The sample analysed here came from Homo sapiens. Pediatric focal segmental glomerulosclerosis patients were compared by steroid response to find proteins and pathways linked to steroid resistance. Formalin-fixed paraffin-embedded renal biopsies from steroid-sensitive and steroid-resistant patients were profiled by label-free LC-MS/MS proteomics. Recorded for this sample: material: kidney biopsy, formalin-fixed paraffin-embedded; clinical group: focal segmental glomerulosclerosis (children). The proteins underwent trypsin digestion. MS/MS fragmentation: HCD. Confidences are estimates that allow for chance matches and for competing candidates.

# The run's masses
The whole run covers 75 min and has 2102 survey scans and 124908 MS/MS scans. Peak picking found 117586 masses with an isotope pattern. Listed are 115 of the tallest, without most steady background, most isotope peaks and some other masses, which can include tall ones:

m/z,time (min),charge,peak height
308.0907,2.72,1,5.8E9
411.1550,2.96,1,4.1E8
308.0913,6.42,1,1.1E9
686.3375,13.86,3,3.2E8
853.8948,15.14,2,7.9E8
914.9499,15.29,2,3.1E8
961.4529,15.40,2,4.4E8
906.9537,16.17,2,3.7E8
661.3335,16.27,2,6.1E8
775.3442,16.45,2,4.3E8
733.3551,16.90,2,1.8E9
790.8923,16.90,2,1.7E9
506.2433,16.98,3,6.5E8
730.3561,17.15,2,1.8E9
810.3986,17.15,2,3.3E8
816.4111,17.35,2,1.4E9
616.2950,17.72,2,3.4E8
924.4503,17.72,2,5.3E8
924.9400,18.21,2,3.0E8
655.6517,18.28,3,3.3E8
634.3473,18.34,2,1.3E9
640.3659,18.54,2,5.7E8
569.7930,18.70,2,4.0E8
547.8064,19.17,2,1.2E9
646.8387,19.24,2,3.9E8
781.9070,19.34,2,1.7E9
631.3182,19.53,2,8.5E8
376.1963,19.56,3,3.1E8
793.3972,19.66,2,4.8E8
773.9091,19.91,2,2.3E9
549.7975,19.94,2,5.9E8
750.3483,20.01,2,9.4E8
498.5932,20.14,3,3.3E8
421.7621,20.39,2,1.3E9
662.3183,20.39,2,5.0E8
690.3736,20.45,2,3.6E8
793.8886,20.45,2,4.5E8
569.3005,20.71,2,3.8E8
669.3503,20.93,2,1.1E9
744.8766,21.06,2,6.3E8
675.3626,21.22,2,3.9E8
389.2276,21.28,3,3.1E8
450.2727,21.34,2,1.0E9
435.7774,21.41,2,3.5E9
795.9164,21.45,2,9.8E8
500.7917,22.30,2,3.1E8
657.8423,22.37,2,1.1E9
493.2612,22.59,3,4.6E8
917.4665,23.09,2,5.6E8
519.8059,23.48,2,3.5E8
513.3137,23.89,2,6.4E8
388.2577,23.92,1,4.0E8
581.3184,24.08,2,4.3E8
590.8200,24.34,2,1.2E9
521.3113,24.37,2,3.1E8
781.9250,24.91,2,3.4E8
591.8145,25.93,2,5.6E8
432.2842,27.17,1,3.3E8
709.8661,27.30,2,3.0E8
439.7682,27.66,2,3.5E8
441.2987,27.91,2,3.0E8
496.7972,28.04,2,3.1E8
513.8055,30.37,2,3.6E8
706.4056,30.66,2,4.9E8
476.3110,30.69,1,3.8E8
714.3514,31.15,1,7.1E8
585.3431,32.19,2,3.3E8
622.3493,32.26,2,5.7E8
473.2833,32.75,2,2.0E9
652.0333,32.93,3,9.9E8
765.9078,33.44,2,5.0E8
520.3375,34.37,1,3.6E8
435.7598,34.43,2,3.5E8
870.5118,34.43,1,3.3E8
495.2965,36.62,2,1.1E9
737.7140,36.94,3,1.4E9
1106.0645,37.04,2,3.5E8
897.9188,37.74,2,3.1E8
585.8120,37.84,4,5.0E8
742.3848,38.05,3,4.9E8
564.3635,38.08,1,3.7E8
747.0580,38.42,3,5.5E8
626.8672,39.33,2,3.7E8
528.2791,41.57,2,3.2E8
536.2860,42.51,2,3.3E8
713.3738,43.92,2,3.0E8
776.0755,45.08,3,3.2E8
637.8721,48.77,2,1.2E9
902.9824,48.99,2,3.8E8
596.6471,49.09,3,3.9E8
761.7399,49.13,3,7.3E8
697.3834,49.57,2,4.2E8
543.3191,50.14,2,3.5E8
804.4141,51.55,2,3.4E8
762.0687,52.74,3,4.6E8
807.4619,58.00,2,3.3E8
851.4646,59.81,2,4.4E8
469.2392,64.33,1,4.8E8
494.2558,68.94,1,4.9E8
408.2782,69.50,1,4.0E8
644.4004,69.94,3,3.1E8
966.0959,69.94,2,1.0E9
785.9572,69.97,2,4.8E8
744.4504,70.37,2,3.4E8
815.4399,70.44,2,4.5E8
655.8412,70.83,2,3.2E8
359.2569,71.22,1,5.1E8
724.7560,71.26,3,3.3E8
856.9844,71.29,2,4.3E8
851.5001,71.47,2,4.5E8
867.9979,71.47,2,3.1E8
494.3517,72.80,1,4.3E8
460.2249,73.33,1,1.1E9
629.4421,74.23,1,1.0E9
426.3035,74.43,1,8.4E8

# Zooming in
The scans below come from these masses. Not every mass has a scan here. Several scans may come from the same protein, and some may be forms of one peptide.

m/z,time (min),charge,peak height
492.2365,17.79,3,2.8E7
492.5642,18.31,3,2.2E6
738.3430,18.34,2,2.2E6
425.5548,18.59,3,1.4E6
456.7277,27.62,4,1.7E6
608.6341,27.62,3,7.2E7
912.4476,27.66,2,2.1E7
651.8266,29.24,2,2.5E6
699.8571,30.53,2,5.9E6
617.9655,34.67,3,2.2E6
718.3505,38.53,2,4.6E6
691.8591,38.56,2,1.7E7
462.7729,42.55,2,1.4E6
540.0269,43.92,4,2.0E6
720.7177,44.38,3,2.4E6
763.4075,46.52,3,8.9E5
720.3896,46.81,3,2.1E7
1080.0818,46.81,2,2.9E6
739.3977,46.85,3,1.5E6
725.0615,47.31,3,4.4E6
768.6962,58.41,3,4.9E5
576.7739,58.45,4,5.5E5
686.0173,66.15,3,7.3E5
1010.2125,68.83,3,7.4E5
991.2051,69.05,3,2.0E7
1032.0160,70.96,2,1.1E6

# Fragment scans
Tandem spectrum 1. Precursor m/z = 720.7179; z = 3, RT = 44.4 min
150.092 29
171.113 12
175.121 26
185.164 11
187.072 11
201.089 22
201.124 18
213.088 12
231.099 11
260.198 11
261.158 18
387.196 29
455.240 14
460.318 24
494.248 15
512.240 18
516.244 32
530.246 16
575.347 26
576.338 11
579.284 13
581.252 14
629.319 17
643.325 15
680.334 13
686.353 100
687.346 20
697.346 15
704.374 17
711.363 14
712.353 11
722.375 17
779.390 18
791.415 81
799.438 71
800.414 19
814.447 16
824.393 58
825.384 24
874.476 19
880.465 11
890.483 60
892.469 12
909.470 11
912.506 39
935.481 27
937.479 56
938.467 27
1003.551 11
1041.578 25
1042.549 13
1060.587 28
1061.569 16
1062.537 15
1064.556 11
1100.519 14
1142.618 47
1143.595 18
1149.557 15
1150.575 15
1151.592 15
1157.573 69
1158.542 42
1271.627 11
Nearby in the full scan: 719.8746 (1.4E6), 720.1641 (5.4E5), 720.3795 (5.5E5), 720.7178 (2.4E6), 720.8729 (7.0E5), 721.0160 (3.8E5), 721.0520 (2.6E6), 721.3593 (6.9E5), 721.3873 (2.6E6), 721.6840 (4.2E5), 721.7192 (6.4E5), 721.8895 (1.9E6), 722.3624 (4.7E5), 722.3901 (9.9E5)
Candidates:
  VGSHITGGDIYGIVSEN(deam)SLIK [0.98]
From: V-type proton ATPase catalytic subunit A (ATP6V1A, P38606)
Fragment annotation:
mz,ion
260.20,y(2)
460.32,y(4)
575.35,y(5)
704.37,y(6)
791.42,y(7)
890.48,y(8)
1003.55,y(9)
1060.59,y(10)
824.39,b(9)
937.48,b(10)
1100.52,b(11)
1157.57,b(12)
579.28,b(12) 2+
687.35,y(6)-NH3

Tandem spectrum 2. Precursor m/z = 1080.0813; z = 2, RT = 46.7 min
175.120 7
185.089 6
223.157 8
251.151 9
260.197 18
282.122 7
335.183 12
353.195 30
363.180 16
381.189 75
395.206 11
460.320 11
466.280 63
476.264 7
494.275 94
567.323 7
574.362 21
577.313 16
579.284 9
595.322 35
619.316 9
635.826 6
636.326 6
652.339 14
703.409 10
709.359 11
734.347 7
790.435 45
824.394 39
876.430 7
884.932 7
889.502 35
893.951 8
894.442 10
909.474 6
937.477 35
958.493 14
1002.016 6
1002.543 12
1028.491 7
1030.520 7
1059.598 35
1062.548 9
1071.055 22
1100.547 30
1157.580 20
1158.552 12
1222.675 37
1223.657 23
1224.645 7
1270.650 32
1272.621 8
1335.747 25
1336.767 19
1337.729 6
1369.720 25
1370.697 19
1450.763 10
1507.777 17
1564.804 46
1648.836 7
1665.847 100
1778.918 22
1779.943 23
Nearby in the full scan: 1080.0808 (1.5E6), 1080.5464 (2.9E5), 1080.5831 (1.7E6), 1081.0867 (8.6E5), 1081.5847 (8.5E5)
Compared with scan 1, the neutral mass is about 0.98 Da lighter. Recurring here: scan 1's b(9), b(10), b(12), b(12) 2+, y(2) and y(4). Shifted by that mass: scan 1's y(5) to 574.36, y(7) to 790.44, y(8) to 889.50, y(10) to 1059.60.
Candidates:
  VGSHITGGDIYGIVSENSLIK [0.99]
From: V-type proton ATPase catalytic subunit A (ATP6V1A, P38606)
Fragment annotation:
mz,ion
260.20,y(2)
460.32,y(4)
574.36,y(5)
703.41,y(6)
790.44,y(7)
889.50,y(8)
1059.60,y(10)
1222.68,y(11)
1335.75,y(12)
1450.76,y(13)
1507.78,y(14)
1564.80,y(15)
1665.85,y(16)
1778.92,y(17)
958.49,y(18) 2+
1002.02,y(19) 2+
1030.52,y(20) 2+
381.19,b(4)
494.28,b(5)
595.32,b(6)
652.34,b(7)
709.36,b(8)
824.39,b(9)
937.48,b(10)
1100.55,b(11)
1157.58,b(12)
579.28,b(12) 2+
1270.65,b(13)
635.83,b(13) 2+
1369.72,b(14)
893.95,b(18) 2+
1648.84,y(16)-NH3
363.18,b(4)-H2O
476.26,b(5)-H2O
577.31,b(6)-H2O
884.93,b(18)-H2O 2+
353.20,a(4)
466.28,a(5)
567.32,a(6)
1071.06,p-H2O 2+
223.16,int HI-CO
251.15,int HI
282.12,int GSH
395.21,int GSHI
636.33,b(13) 2+ 13C

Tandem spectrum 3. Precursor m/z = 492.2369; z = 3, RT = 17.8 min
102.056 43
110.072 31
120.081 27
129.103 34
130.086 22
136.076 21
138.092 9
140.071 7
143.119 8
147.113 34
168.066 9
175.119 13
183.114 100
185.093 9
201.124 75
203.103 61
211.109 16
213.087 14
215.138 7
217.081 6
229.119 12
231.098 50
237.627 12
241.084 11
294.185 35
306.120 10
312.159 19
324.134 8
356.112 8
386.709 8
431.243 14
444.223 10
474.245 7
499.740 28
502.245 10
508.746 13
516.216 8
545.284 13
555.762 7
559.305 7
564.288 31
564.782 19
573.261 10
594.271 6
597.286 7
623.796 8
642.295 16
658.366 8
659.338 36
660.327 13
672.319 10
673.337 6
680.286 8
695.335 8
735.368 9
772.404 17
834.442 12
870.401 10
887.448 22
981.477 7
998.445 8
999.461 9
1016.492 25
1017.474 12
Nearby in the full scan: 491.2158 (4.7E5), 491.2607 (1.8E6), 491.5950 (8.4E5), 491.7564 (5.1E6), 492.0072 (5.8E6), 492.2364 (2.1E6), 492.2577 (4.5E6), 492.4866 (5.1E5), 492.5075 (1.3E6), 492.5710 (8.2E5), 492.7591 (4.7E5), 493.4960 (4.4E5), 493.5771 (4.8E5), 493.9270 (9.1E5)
Candidates:
  EVTEEDLNNHFK [0.99]
From: 3-hydroxyisobutyryl-CoA hydrolase, mitochondrial (HIBCH, Q6NVY1)
Fragment annotation:
mz,ion
147.11,y(1)
294.19,y(2)
431.24,y(3)
545.28,y(4)
659.34,y(5)
772.40,y(6)
386.71,y(6) 2+
887.45,y(7)
444.22,y(7) 2+
1016.49,y(8)
508.75,y(8) 2+
573.26,y(9) 2+
623.80,y(10) 2+
229.12,b(2)
129.10,y(1)-H2O
130.09,y(1)-NH3
642.30,y(5)-NH3
870.40,y(7)-NH3
999.46,y(8)-NH3
499.74,y(8)-H2O 2+
211.11,b(2)-H2O
312.16,b(3)-H2O
102.06,a(1)
201.12,a(2)
203.10,int TE-CO
213.09,int TE-H2O
231.10,int TE
110.07,imm H
120.08,imm F

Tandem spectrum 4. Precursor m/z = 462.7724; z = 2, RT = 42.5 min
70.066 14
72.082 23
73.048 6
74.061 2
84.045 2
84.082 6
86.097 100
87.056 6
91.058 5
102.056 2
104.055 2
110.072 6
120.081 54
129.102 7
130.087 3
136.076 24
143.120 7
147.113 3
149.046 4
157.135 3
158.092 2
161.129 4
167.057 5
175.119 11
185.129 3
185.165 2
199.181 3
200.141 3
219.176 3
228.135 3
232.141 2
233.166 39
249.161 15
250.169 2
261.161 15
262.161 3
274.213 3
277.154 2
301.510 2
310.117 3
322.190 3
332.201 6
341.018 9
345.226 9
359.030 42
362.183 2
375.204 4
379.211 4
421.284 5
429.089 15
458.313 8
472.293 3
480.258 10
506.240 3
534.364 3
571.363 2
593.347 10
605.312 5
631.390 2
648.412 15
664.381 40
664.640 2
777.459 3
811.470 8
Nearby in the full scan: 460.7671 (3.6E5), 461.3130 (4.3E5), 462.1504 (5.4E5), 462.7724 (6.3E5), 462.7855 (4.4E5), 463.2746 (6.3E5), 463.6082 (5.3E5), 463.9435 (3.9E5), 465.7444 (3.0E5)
Candidates:
  FLALTGFR [0.99]
From: 3-hydroxyisobutyryl-CoA hydrolase, mitochondrial (HIBCH, Q6NVY1)
Fragment annotation:
mz,ion
175.12,y(1)
322.19,y(2)
379.21,y(3)
480.26,y(4)
593.35,y(5)
664.38,y(6)
777.46,y(7)
261.16,b(2)
332.20,b(3)
158.09,y(1)-NH3
362.18,y(3)-NH3
233.17,a(2)
157.14,int LA-CO
185.13,int LA
74.06,imm T
86.10,imm L/I
120.08,imm F

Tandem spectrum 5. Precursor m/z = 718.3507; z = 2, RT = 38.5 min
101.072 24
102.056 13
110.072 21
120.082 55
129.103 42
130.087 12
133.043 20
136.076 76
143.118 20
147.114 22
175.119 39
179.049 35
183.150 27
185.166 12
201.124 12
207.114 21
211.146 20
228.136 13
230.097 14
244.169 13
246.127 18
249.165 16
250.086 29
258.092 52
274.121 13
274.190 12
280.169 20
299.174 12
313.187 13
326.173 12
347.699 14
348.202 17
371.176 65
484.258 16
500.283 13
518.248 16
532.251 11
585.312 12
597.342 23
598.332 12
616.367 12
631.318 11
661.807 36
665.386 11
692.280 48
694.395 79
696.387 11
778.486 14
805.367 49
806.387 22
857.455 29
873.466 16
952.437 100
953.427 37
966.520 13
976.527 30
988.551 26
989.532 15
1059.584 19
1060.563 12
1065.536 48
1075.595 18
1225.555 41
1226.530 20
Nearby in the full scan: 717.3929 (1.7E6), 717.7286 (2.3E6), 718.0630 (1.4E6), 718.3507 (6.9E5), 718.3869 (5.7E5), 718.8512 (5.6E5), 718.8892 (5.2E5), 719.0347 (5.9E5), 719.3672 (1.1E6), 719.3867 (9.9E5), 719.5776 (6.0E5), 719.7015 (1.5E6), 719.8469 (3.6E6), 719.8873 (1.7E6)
Candidates:
  LPC(cam)IFIC(cam)ENNR [0.99]
From: Pyruvate dehydrogenase E1 component subunit alpha, somatic form, mitochondrial (PDHA1, P08559)
Fragment annotation:
mz,ion
175.12,y(1)
532.25,y(4)
692.28,y(5)
805.37,y(6)
952.44,y(7)
1065.54,y(8)
1225.56,y(9)
661.81,y(10) 2+
211.15,b(2)
371.18,b(3)
484.26,b(4)
183.15,a(2)
518.25,int PC(cam)IF
102.06,imm E
120.08,imm F
133.04,imm C(cam)

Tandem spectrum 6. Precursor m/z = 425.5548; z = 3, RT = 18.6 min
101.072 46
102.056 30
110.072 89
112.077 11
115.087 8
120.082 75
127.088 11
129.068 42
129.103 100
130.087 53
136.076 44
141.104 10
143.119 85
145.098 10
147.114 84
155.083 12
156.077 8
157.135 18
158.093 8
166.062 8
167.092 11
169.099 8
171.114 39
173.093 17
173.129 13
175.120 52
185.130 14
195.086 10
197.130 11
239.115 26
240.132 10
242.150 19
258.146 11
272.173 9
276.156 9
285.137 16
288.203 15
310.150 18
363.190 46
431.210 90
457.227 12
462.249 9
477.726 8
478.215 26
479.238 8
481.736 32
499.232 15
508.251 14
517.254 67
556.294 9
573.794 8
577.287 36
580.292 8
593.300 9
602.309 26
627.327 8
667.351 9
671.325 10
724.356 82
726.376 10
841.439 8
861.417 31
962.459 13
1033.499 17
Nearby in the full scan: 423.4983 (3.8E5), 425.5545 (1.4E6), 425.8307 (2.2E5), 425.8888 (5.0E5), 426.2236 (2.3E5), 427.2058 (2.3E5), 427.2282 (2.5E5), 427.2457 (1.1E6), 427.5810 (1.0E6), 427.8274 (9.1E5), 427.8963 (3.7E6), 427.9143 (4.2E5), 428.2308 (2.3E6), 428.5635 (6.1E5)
Candidates:
  AGIATHFVDSEK [0.99]
From: 3-hydroxyisobutyryl-CoA hydrolase, mitochondrial (HIBCH, Q6NVY1)
Fragment annotation:
mz,ion
147.11,y(1)
276.16,y(2)
363.19,y(3)
478.22,y(4)
577.29,y(5)
724.36,y(6)
861.42,y(7)
431.21,y(7) 2+
962.46,y(8)
481.74,y(8) 2+
1033.50,y(9)
517.25,y(9) 2+
573.79,y(10) 2+
602.31,y(11) 2+
129.07,b(2)
242.15,b(3)
129.10,y(1)-H2O
130.09,y(1)-NH3
258.15,y(2)-H2O
173.09,y(3)-H2O 2+
508.25,y(9)-H2O 2+
593.30,y(11)-H2O 2+
101.07,a(2)
143.12,int GI-CO
157.14,int IA-CO
171.11,int GI
185.13,int IA
239.12,int TH
285.14,int HF
310.15,int ATH
499.23,int HFVD
102.06,imm E
110.07,imm H
120.08,imm F

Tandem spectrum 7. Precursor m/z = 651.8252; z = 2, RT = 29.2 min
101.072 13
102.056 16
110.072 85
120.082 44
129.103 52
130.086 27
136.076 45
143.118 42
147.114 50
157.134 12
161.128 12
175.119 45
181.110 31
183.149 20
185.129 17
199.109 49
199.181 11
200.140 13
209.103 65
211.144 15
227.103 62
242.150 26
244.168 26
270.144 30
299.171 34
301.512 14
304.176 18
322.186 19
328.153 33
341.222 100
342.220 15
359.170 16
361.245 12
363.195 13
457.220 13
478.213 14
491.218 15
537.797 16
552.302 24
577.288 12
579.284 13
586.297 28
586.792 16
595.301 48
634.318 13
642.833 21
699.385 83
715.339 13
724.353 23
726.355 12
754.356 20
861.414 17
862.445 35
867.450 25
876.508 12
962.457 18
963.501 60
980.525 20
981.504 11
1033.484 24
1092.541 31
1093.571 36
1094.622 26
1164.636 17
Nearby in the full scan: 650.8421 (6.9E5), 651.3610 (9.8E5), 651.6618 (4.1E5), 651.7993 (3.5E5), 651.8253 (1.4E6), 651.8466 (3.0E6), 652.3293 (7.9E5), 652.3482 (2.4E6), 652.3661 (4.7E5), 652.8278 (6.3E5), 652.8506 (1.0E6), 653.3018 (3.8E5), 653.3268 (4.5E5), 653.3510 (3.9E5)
Candidates:
  (fo)-AGIATHFVDSEK [0.45]
From: 3-hydroxyisobutyryl-CoA hydrolase, mitochondrial (HIBCH, Q6NVY1), if the peptide is right
Fragment annotation:
mz,ion
147.11,y(1)
478.21,y(4)
577.29,y(5)
724.35,y(6)
861.41,y(7)
962.46,y(8)
1033.48,y(9)
270.14,b(3)
579.28,b(6)
726.36,b(7)
129.10,y(1)-H2O
130.09,y(1)-NH3
242.15,a(3)
457.22,int ATHF
102.06,imm E
110.07,imm H
120.08,imm F

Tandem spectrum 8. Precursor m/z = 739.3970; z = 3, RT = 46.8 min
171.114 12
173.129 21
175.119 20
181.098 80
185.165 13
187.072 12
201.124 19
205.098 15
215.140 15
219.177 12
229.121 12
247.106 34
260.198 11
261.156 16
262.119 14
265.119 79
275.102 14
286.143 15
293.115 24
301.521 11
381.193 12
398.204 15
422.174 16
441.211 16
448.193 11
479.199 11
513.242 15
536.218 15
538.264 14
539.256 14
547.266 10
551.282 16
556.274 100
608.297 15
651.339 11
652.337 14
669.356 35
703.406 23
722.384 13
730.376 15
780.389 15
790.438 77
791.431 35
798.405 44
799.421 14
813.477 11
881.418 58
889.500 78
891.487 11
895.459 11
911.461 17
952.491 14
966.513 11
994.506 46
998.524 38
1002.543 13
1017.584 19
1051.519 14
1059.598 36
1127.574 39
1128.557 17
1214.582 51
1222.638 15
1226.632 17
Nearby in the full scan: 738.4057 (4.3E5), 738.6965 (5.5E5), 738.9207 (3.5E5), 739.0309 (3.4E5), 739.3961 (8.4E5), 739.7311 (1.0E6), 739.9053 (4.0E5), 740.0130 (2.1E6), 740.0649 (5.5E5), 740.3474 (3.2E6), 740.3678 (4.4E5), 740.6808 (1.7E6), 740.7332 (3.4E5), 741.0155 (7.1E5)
Candidates:
  VGSH(cam)ITGGDIYGIVSENSLIK [0.50]
  VGSHITGGD(cam)IYGIVSENSLIK [0.20]
Positional isomers that this scan does not fully resolve.
From: V-type proton ATPase catalytic subunit A (ATP6V1A, P38606), if the peptide is right
Fragment annotation, taking the likeliest candidate:
mz,ion
260.20,y(2)
703.41,y(6)
790.44,y(7)
889.50,y(8)
1059.60,y(10)
652.34,b(6)
881.42,b(9)
441.21,b(9) 2+
994.51,b(10)
1214.58,b(12)
286.14,int GDI

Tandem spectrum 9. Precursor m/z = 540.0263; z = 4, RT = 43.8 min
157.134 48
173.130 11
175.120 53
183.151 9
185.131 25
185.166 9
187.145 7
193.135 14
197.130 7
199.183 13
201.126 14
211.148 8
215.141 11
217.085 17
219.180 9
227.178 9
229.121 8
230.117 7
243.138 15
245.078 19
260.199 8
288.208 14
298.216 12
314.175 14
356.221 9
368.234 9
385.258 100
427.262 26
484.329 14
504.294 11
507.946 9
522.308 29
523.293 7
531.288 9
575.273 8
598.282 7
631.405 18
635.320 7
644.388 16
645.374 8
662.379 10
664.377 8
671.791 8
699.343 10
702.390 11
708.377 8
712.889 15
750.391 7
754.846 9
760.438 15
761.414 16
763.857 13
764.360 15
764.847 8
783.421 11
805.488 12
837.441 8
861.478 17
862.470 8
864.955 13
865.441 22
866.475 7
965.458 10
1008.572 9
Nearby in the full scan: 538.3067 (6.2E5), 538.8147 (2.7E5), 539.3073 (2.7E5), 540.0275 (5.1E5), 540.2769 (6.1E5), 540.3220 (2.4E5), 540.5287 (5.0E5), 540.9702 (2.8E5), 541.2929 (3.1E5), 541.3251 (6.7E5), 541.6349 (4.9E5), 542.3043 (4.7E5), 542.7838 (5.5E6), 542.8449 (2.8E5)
Candidates: none found

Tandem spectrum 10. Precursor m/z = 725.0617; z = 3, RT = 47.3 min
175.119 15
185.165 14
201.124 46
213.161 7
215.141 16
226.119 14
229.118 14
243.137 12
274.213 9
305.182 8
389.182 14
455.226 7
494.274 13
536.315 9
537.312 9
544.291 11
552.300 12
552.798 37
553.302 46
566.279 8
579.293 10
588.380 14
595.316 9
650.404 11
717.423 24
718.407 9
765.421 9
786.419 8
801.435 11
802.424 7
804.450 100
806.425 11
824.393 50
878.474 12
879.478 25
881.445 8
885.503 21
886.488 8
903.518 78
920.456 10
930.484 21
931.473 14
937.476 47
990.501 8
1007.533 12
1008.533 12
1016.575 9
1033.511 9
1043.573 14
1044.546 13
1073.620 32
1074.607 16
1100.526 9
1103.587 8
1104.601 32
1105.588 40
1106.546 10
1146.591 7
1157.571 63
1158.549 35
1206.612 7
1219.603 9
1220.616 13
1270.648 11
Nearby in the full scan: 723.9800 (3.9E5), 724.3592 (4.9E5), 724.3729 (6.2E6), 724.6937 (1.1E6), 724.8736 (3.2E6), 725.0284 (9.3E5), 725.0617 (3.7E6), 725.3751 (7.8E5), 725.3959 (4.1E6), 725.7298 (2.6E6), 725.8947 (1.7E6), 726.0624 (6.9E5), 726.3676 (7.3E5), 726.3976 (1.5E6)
Candidates: none found

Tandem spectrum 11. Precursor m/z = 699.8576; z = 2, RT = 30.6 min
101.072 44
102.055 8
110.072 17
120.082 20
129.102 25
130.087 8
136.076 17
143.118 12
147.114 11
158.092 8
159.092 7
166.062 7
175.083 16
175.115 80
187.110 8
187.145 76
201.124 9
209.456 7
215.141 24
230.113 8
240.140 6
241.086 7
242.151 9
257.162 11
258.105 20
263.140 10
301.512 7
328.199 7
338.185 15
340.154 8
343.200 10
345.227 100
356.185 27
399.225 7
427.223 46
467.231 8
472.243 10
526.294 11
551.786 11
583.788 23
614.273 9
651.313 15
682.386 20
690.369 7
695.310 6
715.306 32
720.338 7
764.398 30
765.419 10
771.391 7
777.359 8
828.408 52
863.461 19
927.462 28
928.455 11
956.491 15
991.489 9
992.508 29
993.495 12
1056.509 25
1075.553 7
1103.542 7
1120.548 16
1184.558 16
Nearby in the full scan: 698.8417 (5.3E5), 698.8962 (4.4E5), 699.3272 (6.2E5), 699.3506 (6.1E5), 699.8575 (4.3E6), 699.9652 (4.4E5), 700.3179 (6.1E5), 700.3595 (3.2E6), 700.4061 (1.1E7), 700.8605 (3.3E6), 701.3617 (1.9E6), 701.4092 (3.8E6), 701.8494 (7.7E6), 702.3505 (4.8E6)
Candidates:
  TLQEVLTM(ox)EYR [0.99]
From: 3-hydroxyisobutyryl-CoA hydrolase, mitochondrial (HIBCH, Q6NVY1)
Fragment annotation:
mz,ion
338.19,y(2)
467.23,y(3)
614.27,y(4)
715.31,y(5)
828.41,y(6)
927.46,y(7)
1056.51,y(8)
1184.56,y(9)
215.14,b(2)
343.20,b(3)
472.24,b(4)
158.09,y(1)-NH3
651.31,y(5)-CH4SO
764.40,y(6)-CH4SO
992.51,y(8)-CH4SO
583.79,y(9)-H2O 2+
187.15,a(2)
101.07,imm Q
102.06,imm E
136.08,imm Y

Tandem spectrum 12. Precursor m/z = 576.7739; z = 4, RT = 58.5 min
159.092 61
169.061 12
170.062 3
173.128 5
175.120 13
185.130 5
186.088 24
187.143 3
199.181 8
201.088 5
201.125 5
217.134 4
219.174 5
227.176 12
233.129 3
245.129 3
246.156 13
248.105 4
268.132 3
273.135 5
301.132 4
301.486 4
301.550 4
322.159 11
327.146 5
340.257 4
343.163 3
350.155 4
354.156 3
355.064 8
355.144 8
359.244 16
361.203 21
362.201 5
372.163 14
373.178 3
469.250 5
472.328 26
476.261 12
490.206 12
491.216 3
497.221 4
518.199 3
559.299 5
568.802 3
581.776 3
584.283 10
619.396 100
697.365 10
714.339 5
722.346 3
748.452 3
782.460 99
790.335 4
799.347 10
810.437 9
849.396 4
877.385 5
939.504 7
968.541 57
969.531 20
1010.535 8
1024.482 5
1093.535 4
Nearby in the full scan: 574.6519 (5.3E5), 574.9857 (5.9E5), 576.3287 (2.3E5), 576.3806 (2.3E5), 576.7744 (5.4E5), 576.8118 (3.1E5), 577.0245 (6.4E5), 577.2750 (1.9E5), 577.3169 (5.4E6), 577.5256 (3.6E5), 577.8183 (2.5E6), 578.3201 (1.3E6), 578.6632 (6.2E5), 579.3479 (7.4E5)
Candidates:
  YPFSIVSYADHFYHTDWR [0.90]
From: Nidogen-2 (NID2, Q14112)
Fragment annotation:
mz,ion
175.12,y(1)
361.20,y(2)
714.34,y(5)
877.39,y(6)
1024.48,y(7)
799.35,y(12) 2+
790.34,y(12)-H2O 2+
233.13,a(2)
159.09,imm W
Looks chimeric with: ANWYFLLAR (2+), giving b(2) 186.09, y(2) 246.16, y(3) 359.24, y(4) 472.33, y(5) 619.40, y(6) 782.46, y(7) 968.54

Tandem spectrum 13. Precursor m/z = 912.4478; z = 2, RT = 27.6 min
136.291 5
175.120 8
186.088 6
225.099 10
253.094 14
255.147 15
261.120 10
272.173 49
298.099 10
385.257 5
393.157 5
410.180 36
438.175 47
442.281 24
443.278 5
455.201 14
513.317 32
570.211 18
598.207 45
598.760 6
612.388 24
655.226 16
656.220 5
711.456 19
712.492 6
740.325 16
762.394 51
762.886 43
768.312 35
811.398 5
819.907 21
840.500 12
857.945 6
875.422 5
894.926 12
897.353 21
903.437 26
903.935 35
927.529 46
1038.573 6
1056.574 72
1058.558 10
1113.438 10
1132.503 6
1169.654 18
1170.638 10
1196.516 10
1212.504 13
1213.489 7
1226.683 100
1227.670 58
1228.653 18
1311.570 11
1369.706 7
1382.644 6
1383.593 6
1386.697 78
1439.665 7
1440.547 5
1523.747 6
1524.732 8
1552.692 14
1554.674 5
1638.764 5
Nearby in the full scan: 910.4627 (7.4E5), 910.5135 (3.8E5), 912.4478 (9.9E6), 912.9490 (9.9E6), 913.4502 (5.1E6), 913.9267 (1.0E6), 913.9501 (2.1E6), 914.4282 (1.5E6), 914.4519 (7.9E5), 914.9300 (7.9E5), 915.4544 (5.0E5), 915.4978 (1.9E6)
Candidates:
  GQDHC(cam)GIESEVVAGIPR [0.99]
From: Cathepsin B (CTSB, P07858)
Fragment annotation:
mz,ion
175.12,y(1)
272.17,y(2)
385.26,y(3)
442.28,y(4)
513.32,y(5)
612.39,y(6)
711.46,y(7)
840.50,y(8)
927.53,y(9)
1056.57,y(10)
1169.65,y(11)
1226.68,y(12)
1386.70,y(13)
1523.75,y(14)
762.39,y(14) 2+
819.91,y(15) 2+
186.09,b(2)
438.18,b(4)
598.21,b(5)
655.23,b(6)
768.31,b(7)
897.35,b(8)
1113.44,b(10)
1212.50,b(11)
1311.57,b(12)
1552.69,b(15)
255.15,y(2)-NH3
1038.57,y(10)-H2O
811.40,y(15)-NH3 2+
875.42,y(16)-NH3 2+
410.18,a(4)
570.21,a(5)
903.44,p-H2O 2+
903.94,p-NH3 2+
225.10,int DH-CO
253.09,int DH
298.10,int HC(cam)

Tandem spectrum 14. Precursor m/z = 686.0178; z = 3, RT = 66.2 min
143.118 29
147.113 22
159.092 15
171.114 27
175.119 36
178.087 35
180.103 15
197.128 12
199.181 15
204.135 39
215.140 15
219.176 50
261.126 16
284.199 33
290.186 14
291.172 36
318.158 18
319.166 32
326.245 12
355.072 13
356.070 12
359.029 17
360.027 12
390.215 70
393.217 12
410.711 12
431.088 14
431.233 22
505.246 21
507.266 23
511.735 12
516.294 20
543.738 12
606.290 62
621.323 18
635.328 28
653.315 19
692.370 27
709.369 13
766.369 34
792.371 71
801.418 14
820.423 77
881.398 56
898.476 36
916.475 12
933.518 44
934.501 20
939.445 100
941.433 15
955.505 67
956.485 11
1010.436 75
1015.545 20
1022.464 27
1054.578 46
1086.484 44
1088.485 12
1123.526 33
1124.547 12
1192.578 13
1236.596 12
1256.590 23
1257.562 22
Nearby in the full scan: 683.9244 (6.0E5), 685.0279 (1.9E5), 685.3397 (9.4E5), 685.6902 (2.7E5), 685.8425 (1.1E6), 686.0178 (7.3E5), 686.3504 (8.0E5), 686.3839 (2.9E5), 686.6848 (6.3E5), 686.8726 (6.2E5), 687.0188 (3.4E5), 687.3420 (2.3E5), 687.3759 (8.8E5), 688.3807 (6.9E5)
Candidates:
  IK(me)SDYAQLLEDMQNAFR [0.65]
  IKSD(me)YAQLLEDMQNAFR [0.20]
Positional isomers that this scan does not fully resolve.
From: V-type proton ATPase catalytic subunit A (ATP6V1A, P38606)
Fragment annotation, taking the likeliest candidate:
mz,ion
175.12,y(1)
393.22,y(3)
507.27,y(4)
635.33,y(5)
766.37,y(6)
881.40,y(7)
1010.44,y(8)
1123.53,y(9)
1236.60,y(10)
621.32,b(5)
692.37,b(6)
820.42,b(7)
410.71,b(7) 2+
933.52,b(8)
916.48,b(8)-NH3

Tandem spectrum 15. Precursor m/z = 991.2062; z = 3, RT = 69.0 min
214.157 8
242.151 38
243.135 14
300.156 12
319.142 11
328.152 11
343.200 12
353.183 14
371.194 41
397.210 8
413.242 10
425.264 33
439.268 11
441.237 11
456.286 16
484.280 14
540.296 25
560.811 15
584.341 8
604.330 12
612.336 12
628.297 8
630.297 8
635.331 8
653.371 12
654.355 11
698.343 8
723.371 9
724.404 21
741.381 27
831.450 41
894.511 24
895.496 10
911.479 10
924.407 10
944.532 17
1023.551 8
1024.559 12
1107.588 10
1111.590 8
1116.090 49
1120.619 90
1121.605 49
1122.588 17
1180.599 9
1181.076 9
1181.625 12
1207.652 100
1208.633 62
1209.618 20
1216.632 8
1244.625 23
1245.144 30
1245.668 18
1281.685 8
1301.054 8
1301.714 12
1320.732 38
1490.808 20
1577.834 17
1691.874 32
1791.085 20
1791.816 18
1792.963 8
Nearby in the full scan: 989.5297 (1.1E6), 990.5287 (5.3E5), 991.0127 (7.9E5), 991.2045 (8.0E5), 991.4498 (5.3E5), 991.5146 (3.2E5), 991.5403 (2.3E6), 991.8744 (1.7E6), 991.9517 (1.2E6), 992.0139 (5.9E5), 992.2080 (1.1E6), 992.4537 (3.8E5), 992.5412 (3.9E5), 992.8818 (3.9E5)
Candidates:
  AGLELGAEPETIVNSGLISPEGLAIDHIR [0.99]
From: Nidogen-2 (NID2, Q14112)
Fragment annotation:
mz,ion
425.26,y(3)
540.30,y(4)
653.37,y(5)
724.40,y(6)
894.51,y(8)
1023.55,y(9)
1120.62,y(10)
560.81,y(10) 2+
1207.65,y(11)
604.33,y(11) 2+
1320.73,y(12)
1490.81,y(14)
1577.83,y(15)
1691.87,y(16)
1116.09,y(21) 2+
242.15,b(3)
371.19,b(4)
484.28,b(5)
612.34,b(7)
741.38,b(8)
1181.63,b(12)
1107.59,y(21)-NH3 2+
353.18,b(4)-H2O
723.37,b(8)-H2O
214.16,a(3)
343.20,a(4)
456.29,a(5)
584.34,a(7)
243.14,int LE
300.16,int GLE
328.15,int PET
397.21,int PEGL
413.24,int GLEL
441.24,int PETI

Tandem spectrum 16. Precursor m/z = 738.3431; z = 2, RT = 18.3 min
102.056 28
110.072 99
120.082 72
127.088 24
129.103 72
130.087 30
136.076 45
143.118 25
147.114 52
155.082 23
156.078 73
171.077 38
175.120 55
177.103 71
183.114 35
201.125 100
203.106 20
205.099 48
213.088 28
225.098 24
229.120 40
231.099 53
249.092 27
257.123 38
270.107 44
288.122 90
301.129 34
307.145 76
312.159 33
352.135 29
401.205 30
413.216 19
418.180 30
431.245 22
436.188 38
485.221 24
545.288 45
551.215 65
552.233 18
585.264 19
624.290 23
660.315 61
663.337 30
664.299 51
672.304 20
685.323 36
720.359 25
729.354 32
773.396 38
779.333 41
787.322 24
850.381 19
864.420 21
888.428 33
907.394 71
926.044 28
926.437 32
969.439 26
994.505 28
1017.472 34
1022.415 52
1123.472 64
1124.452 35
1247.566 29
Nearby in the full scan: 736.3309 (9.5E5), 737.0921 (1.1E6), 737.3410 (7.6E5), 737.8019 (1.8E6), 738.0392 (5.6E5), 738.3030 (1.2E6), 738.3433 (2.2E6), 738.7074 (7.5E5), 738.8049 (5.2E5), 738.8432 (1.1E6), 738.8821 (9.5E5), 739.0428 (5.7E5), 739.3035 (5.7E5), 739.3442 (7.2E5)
Compared with scan 3, the neutral mass is about 0.98 Da heavier. The peaks in common include scan 3's b(2), y(1), y(3) and y(4). Moved by the same mass, divided by the ion's charge: scan 3's y(5) to 660.32, y(6) to 773.40, y(7) to 888.43, y(8) to 1017.47, y(10) 2+ to 624.29.
Candidates:
  EVTEEDLN(deam)NHFK [0.95]
From: 3-hydroxyisobutyryl-CoA hydrolase, mitochondrial (HIBCH, Q6NVY1)
Fragment annotation:
mz,ion
147.11,y(1)
431.25,y(3)
545.29,y(4)
660.32,y(5)
773.40,y(6)
888.43,y(7)
1017.47,y(8)
1247.57,y(10)
624.29,y(10) 2+
229.12,b(2)
129.10,y(1)-H2O
130.09,y(1)-NH3
312.16,b(3)-H2O
102.06,a(1)
201.13,a(2)
110.07,imm H
120.08,imm F

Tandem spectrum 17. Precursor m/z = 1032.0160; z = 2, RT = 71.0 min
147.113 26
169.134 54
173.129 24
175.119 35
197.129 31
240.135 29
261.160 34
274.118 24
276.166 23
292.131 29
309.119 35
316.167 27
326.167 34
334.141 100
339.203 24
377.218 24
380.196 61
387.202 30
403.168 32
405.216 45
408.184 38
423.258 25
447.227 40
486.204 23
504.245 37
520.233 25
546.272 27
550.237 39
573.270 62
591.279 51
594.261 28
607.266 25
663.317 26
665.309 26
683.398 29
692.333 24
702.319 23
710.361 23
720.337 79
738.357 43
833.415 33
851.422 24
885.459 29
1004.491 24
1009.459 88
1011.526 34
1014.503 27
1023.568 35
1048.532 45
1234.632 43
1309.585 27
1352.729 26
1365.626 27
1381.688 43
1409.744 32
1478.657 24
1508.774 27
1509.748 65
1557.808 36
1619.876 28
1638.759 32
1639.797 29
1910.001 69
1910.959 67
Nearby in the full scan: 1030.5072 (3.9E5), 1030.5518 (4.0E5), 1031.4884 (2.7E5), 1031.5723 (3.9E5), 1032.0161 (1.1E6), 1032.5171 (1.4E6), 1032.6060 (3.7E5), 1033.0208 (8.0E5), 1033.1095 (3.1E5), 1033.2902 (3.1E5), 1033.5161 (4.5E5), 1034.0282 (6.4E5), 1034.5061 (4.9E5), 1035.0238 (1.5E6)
Candidates: unidentified

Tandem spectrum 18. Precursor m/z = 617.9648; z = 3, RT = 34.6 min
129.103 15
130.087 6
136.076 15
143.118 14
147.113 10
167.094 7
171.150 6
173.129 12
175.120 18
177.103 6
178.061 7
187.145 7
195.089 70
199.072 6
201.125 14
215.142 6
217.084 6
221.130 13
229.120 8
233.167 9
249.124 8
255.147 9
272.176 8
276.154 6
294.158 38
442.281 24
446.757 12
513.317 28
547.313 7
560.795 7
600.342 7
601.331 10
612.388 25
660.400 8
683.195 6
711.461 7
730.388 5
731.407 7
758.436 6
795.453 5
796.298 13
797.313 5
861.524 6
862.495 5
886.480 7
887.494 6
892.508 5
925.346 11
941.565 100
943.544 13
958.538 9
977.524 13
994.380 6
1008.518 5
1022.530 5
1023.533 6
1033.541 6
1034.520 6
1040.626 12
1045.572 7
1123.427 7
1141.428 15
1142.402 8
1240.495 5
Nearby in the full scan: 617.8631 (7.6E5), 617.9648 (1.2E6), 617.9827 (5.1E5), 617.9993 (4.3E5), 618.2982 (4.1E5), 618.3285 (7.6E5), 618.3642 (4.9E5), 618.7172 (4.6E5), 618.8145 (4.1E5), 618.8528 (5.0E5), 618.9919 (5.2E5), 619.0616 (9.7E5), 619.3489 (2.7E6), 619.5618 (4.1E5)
Compared with scan 13, this peptide measures about 27.99 Da heavier. The peaks in common include that scan's y(1), y(2), y(4), y(5), y(6) and y(7). Shifted by that mass: that scan's b(7) to 796.30, b(8) to 925.35, b(10) to 1141.43, b(11) to 1240.50.
Candidates:
  (fo)-GQDHC(cam)GIESEVVAGIPR [0.50]
From: Cathepsin B (CTSB, P07858), if the peptide is right
Fragment annotation:
mz,ion
175.12,y(1)
272.18,y(2)
442.28,y(4)
513.32,y(5)
612.39,y(6)
711.46,y(7)
796.30,b(7)
925.35,b(8)
1141.43,b(10)
1240.50,b(11)
255.15,y(2)-NH3
994.38,b(9)-H2O
1123.43,b(10)-H2O

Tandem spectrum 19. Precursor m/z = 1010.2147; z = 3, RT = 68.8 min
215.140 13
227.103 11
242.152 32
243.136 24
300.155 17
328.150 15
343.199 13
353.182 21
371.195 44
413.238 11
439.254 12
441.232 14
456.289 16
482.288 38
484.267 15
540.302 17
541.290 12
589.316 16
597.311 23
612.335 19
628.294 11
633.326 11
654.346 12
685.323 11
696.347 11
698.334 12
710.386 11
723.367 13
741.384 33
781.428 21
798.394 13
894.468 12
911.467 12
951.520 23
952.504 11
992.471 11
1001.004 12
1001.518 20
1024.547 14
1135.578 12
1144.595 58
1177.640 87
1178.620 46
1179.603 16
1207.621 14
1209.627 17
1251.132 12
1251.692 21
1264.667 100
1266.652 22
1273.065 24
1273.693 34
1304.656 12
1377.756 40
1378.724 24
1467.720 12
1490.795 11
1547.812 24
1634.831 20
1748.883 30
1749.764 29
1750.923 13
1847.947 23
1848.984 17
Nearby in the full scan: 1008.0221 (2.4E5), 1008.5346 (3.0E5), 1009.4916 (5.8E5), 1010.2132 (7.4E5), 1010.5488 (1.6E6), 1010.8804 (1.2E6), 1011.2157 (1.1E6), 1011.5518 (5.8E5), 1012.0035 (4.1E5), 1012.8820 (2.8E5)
Candidates:
  AGLELGAEPETIVNSGLISPEGLAIDH(cam)IR [0.40]
From: Nidogen-2 (NID2, Q14112), if the peptide is right
Fragment annotation:
mz,ion
482.29,y(3)
597.31,y(4)
710.39,y(5)
781.43,y(6)
951.52,y(8)
1177.64,y(10)
589.32,y(10) 2+
1264.67,y(11)
1377.76,y(12)
1144.60,y(21) 2+
242.15,b(3)
371.20,b(4)
541.29,b(6)
612.34,b(7)
741.38,b(8)
439.25,y(7)-NH3 2+
353.18,b(4)-H2O
723.37,b(8)-H2O
1634.83,b(17)-NH3
343.20,a(4)
215.14,int TI
227.10,int EP
243.14,int LE
300.16,int GLE
328.15,int PET
413.24,int GLEL
441.23,int PETI
540.30,int PETIV
654.35,int PETIVN

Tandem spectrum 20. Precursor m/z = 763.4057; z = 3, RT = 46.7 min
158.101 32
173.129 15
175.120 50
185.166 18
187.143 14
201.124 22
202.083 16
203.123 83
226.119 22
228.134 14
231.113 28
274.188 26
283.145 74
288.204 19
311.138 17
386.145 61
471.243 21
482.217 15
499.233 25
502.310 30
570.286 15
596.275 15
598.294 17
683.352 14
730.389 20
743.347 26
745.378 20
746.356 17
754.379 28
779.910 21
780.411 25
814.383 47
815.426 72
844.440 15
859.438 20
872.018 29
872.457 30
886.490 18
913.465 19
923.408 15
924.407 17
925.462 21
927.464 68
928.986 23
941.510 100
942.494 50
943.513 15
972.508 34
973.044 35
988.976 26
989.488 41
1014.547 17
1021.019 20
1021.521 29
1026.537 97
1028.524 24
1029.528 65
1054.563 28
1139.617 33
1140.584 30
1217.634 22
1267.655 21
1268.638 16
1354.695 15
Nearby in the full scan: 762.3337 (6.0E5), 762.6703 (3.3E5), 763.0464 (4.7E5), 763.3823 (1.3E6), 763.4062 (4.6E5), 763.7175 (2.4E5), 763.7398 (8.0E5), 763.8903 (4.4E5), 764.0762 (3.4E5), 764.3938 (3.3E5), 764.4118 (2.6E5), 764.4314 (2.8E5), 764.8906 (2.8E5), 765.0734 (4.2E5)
Candidates:
  MVNSNLASVEELK(me)EIDVEVR [0.25]
  MVNSNLASVEE(me)LKEIDVEVR [0.10]
  MVNSNLASVE(me)ELKEIDVEVR [0.05]
Positional isomers that this scan does not fully resolve.
From: Pyruvate dehydrogenase E1 component subunit alpha, somatic form, mitochondrial (PDHA1, P08559), if the peptide is right
Fragment annotation, taking the likeliest candidate:
mz,ion
175.12,y(1)
274.19,y(2)
730.39,y(6)
859.44,y(7)
779.91,y(13) 2+
815.43,y(14) 2+
928.99,y(16) 2+
972.51,y(17) 2+
1029.53,y(18) 2+
231.11,b(2)
1354.70,y(11)-H2O
1021.02,y(18)-NH3 2+
203.12,a(2)
780.41,y(13) 2+ 13C
1021.52,y(18)-NH3 2+ 13C

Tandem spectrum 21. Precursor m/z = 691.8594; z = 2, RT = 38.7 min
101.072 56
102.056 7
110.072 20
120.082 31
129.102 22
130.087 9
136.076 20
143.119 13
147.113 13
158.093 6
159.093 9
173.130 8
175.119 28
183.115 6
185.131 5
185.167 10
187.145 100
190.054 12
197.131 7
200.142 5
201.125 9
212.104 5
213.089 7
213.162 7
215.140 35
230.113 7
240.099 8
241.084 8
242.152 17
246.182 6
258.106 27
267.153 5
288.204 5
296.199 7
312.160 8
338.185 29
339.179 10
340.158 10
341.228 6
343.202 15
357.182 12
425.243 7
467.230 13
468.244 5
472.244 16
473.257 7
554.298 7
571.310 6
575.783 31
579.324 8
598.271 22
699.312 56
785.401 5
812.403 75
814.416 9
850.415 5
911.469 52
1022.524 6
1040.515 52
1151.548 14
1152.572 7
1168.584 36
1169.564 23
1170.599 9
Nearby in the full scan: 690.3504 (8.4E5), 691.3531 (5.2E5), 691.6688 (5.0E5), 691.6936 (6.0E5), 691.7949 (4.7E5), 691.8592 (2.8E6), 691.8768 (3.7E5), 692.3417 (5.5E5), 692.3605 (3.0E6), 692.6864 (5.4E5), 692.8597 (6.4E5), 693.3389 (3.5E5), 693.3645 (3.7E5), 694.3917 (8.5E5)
Relative to scan 11, the neutral mass is about 16.00 Da lighter. Shared peaks include scan 11's b(2), b(3), b(4), y(2) and y(3). Shifted by that mass: scan 11's y(4) to 598.27, y(5) to 699.31, y(6) to 812.40, y(7) to 911.47, y(8) to 1040.52.
Candidates:
  TLQEVLTMEYR [0.99]
From: 3-hydroxyisobutyryl-CoA hydrolase, mitochondrial (HIBCH, Q6NVY1)
Fragment annotation:
mz,ion
175.12,y(1)
338.19,y(2)
467.23,y(3)
598.27,y(4)
699.31,y(5)
812.40,y(6)
911.47,y(7)
1040.52,y(8)
1168.58,y(9)
215.14,b(2)
343.20,b(3)
472.24,b(4)
571.31,b(5)
158.09,y(1)-NH3
1151.55,y(9)-NH3
575.78,y(9)-H2O 2+
197.13,b(2)-H2O
187.15,a(2)
185.17,int VL-CO
213.16,int VL
242.15,int LQ
357.18,int QEV
101.07,imm Q
102.06,imm E
136.08,imm Y

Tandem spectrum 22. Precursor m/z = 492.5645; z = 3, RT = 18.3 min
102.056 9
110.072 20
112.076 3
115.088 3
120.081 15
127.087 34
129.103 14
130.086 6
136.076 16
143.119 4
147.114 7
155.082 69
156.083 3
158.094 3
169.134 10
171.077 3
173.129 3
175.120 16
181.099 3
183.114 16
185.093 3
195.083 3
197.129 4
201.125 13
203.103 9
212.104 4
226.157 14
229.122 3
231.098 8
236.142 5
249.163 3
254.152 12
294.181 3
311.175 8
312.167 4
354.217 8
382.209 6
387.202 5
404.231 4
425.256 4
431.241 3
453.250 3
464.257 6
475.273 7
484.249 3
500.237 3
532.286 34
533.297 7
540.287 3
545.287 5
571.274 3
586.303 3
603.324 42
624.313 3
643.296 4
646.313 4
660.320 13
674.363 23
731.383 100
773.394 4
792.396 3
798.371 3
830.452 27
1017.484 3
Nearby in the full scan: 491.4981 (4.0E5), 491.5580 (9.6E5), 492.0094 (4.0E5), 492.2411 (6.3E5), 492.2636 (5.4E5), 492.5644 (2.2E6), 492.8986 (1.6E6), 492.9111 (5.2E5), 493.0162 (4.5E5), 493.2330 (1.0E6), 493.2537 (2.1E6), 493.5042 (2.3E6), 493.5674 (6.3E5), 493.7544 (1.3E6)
The same neutral mass as scan 16, in a different charge state and at about the same time. Shared peaks include scan 16's b(2), y(1), y(3), y(4), y(5), y(6) and y(8).
Candidates:
  EVTEEDLN(deam)NHFK [0.95]
From: 3-hydroxyisobutyryl-CoA hydrolase, mitochondrial (HIBCH, Q6NVY1)
Fragment annotation:
mz,ion
147.11,y(1)
294.18,y(2)
431.24,y(3)
545.29,y(4)
660.32,y(5)
773.39,y(6)
387.20,y(6) 2+
1017.48,y(8)
229.12,b(2)
129.10,y(1)-H2O
130.09,y(1)-NH3
643.30,y(5)-NH3
500.24,y(8)-H2O 2+
798.37,b(7)-H2O
102.06,a(1)
201.13,a(2)
110.07,imm H
120.08,imm F

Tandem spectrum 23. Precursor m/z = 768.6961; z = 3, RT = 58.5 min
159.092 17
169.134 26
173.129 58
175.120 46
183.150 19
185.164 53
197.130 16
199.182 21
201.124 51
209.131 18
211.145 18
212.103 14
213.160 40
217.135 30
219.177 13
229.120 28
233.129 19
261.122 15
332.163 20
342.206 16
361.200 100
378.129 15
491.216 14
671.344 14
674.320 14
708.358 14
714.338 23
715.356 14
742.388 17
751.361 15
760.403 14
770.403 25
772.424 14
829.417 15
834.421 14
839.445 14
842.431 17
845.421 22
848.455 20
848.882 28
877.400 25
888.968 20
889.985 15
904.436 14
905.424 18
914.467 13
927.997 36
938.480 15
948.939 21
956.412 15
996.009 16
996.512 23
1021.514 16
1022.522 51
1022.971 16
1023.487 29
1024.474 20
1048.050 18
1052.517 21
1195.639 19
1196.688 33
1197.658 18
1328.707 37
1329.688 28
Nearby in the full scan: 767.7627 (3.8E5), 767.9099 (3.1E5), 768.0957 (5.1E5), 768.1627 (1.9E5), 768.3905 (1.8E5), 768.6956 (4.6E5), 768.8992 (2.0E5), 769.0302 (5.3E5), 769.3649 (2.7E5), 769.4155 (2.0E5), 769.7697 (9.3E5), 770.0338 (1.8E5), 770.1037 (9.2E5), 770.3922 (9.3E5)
Same neutral mass as scan 12, at another charge and at about the same time. The peaks in common include that scan's y(1), y(2), y(5), y(6) and y(7).
Candidates:
  YPFSIVSYADHFYHTDWR [0.99]
From: Nidogen-2 (NID2, Q14112)
Fragment annotation:
mz,ion
175.12,y(1)
361.20,y(2)
714.34,y(5)
877.40,y(6)
1024.47,y(7)
848.88,y(13) 2+
905.42,y(14) 2+
948.94,y(15) 2+
261.12,b(2)
233.13,a(2)
332.16,int PFS
159.09,imm W

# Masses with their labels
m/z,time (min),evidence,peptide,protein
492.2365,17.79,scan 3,EVTEEDLNNHFK,HIBCH
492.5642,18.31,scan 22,EVTEEDLN(deam)NHFK,HIBCH
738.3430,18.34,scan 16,EVTEEDLN(deam)NHFK,HIBCH
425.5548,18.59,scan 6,AGIATHFVDSEK,HIBCH
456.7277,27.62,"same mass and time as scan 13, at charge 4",GQDHC(cam)GIESEVVAGIPR,CTSB
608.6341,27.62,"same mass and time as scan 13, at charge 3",GQDHC(cam)GIESEVVAGIPR,CTSB
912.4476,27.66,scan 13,GQDHC(cam)GIESEVVAGIPR,CTSB
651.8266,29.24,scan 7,(fo)-AGIATHFVDSEK (only a guess),"HIBCH, if the peptide is right"
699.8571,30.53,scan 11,TLQEVLTM(ox)EYR,HIBCH
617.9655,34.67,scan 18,(fo)-GQDHC(cam)GIESEVVAGIPR (uncertain),"CTSB, if the peptide is right"
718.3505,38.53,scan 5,LPC(cam)IFIC(cam)ENNR,PDHA1
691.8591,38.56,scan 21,TLQEVLTMEYR,HIBCH
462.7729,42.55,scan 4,FLALTGFR,HIBCH
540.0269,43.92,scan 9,not assigned,-
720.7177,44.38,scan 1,VGSHITGGDIYGIVSEN(deam)SLIK,ATP6V1A
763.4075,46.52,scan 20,MVNSNLASVEELK(me)EIDVEVR (only a guess),"PDHA1, if the peptide is right"
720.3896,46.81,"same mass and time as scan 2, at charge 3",VGSHITGGDIYGIVSENSLIK,ATP6V1A
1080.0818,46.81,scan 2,VGSHITGGDIYGIVSENSLIK,ATP6V1A
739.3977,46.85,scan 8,VGSH(cam)ITGGDIYGIVSENSLIK (only a guess),"ATP6V1A, if the peptide is right"
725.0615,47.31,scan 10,not assigned,-
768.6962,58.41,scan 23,YPFSIVSYADHFYHTDWR,NID2
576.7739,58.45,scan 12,YPFSIVSYADHFYHTDWR,NID2
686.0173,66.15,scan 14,IK(me)SDYAQLLEDMQNAFR (site uncertain),ATP6V1A
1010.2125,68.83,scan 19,AGLELGAEPETIVNSGLISPEGLAIDH(cam)IR (only a guess),"NID2, if the peptide is right"
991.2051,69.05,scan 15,AGLELGAEPETIVNSGLISPEGLAIDHIR,NID2
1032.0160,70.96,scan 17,not assigned,-

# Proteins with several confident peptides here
- Scans 1, 2 and 14: 2 peptides of V-type proton ATPase catalytic subunit A (ATP6V1A, P38606). These scans cover residues 143-163 and 597-613 of its 617 residues. Scan 8 may belong here too.
- Scans 3, 4, 6, 11, 16, 21 and 22: 4 peptides of 3-hydroxyisobutyryl-CoA hydrolase, mitochondrial (HIBCH, Q6NVY1). These scans cover residues 194-201, 210-221, 321-331 and 366-377 of its 386 residues. Scan 7 may belong here too.
- Scans 12, 15 and 23: 2 peptides of Nidogen-2 (NID2, Q14112). These scans cover residues 1169-1197 and 1317-1334 of its 1375 residues. Scan 19 may belong here too.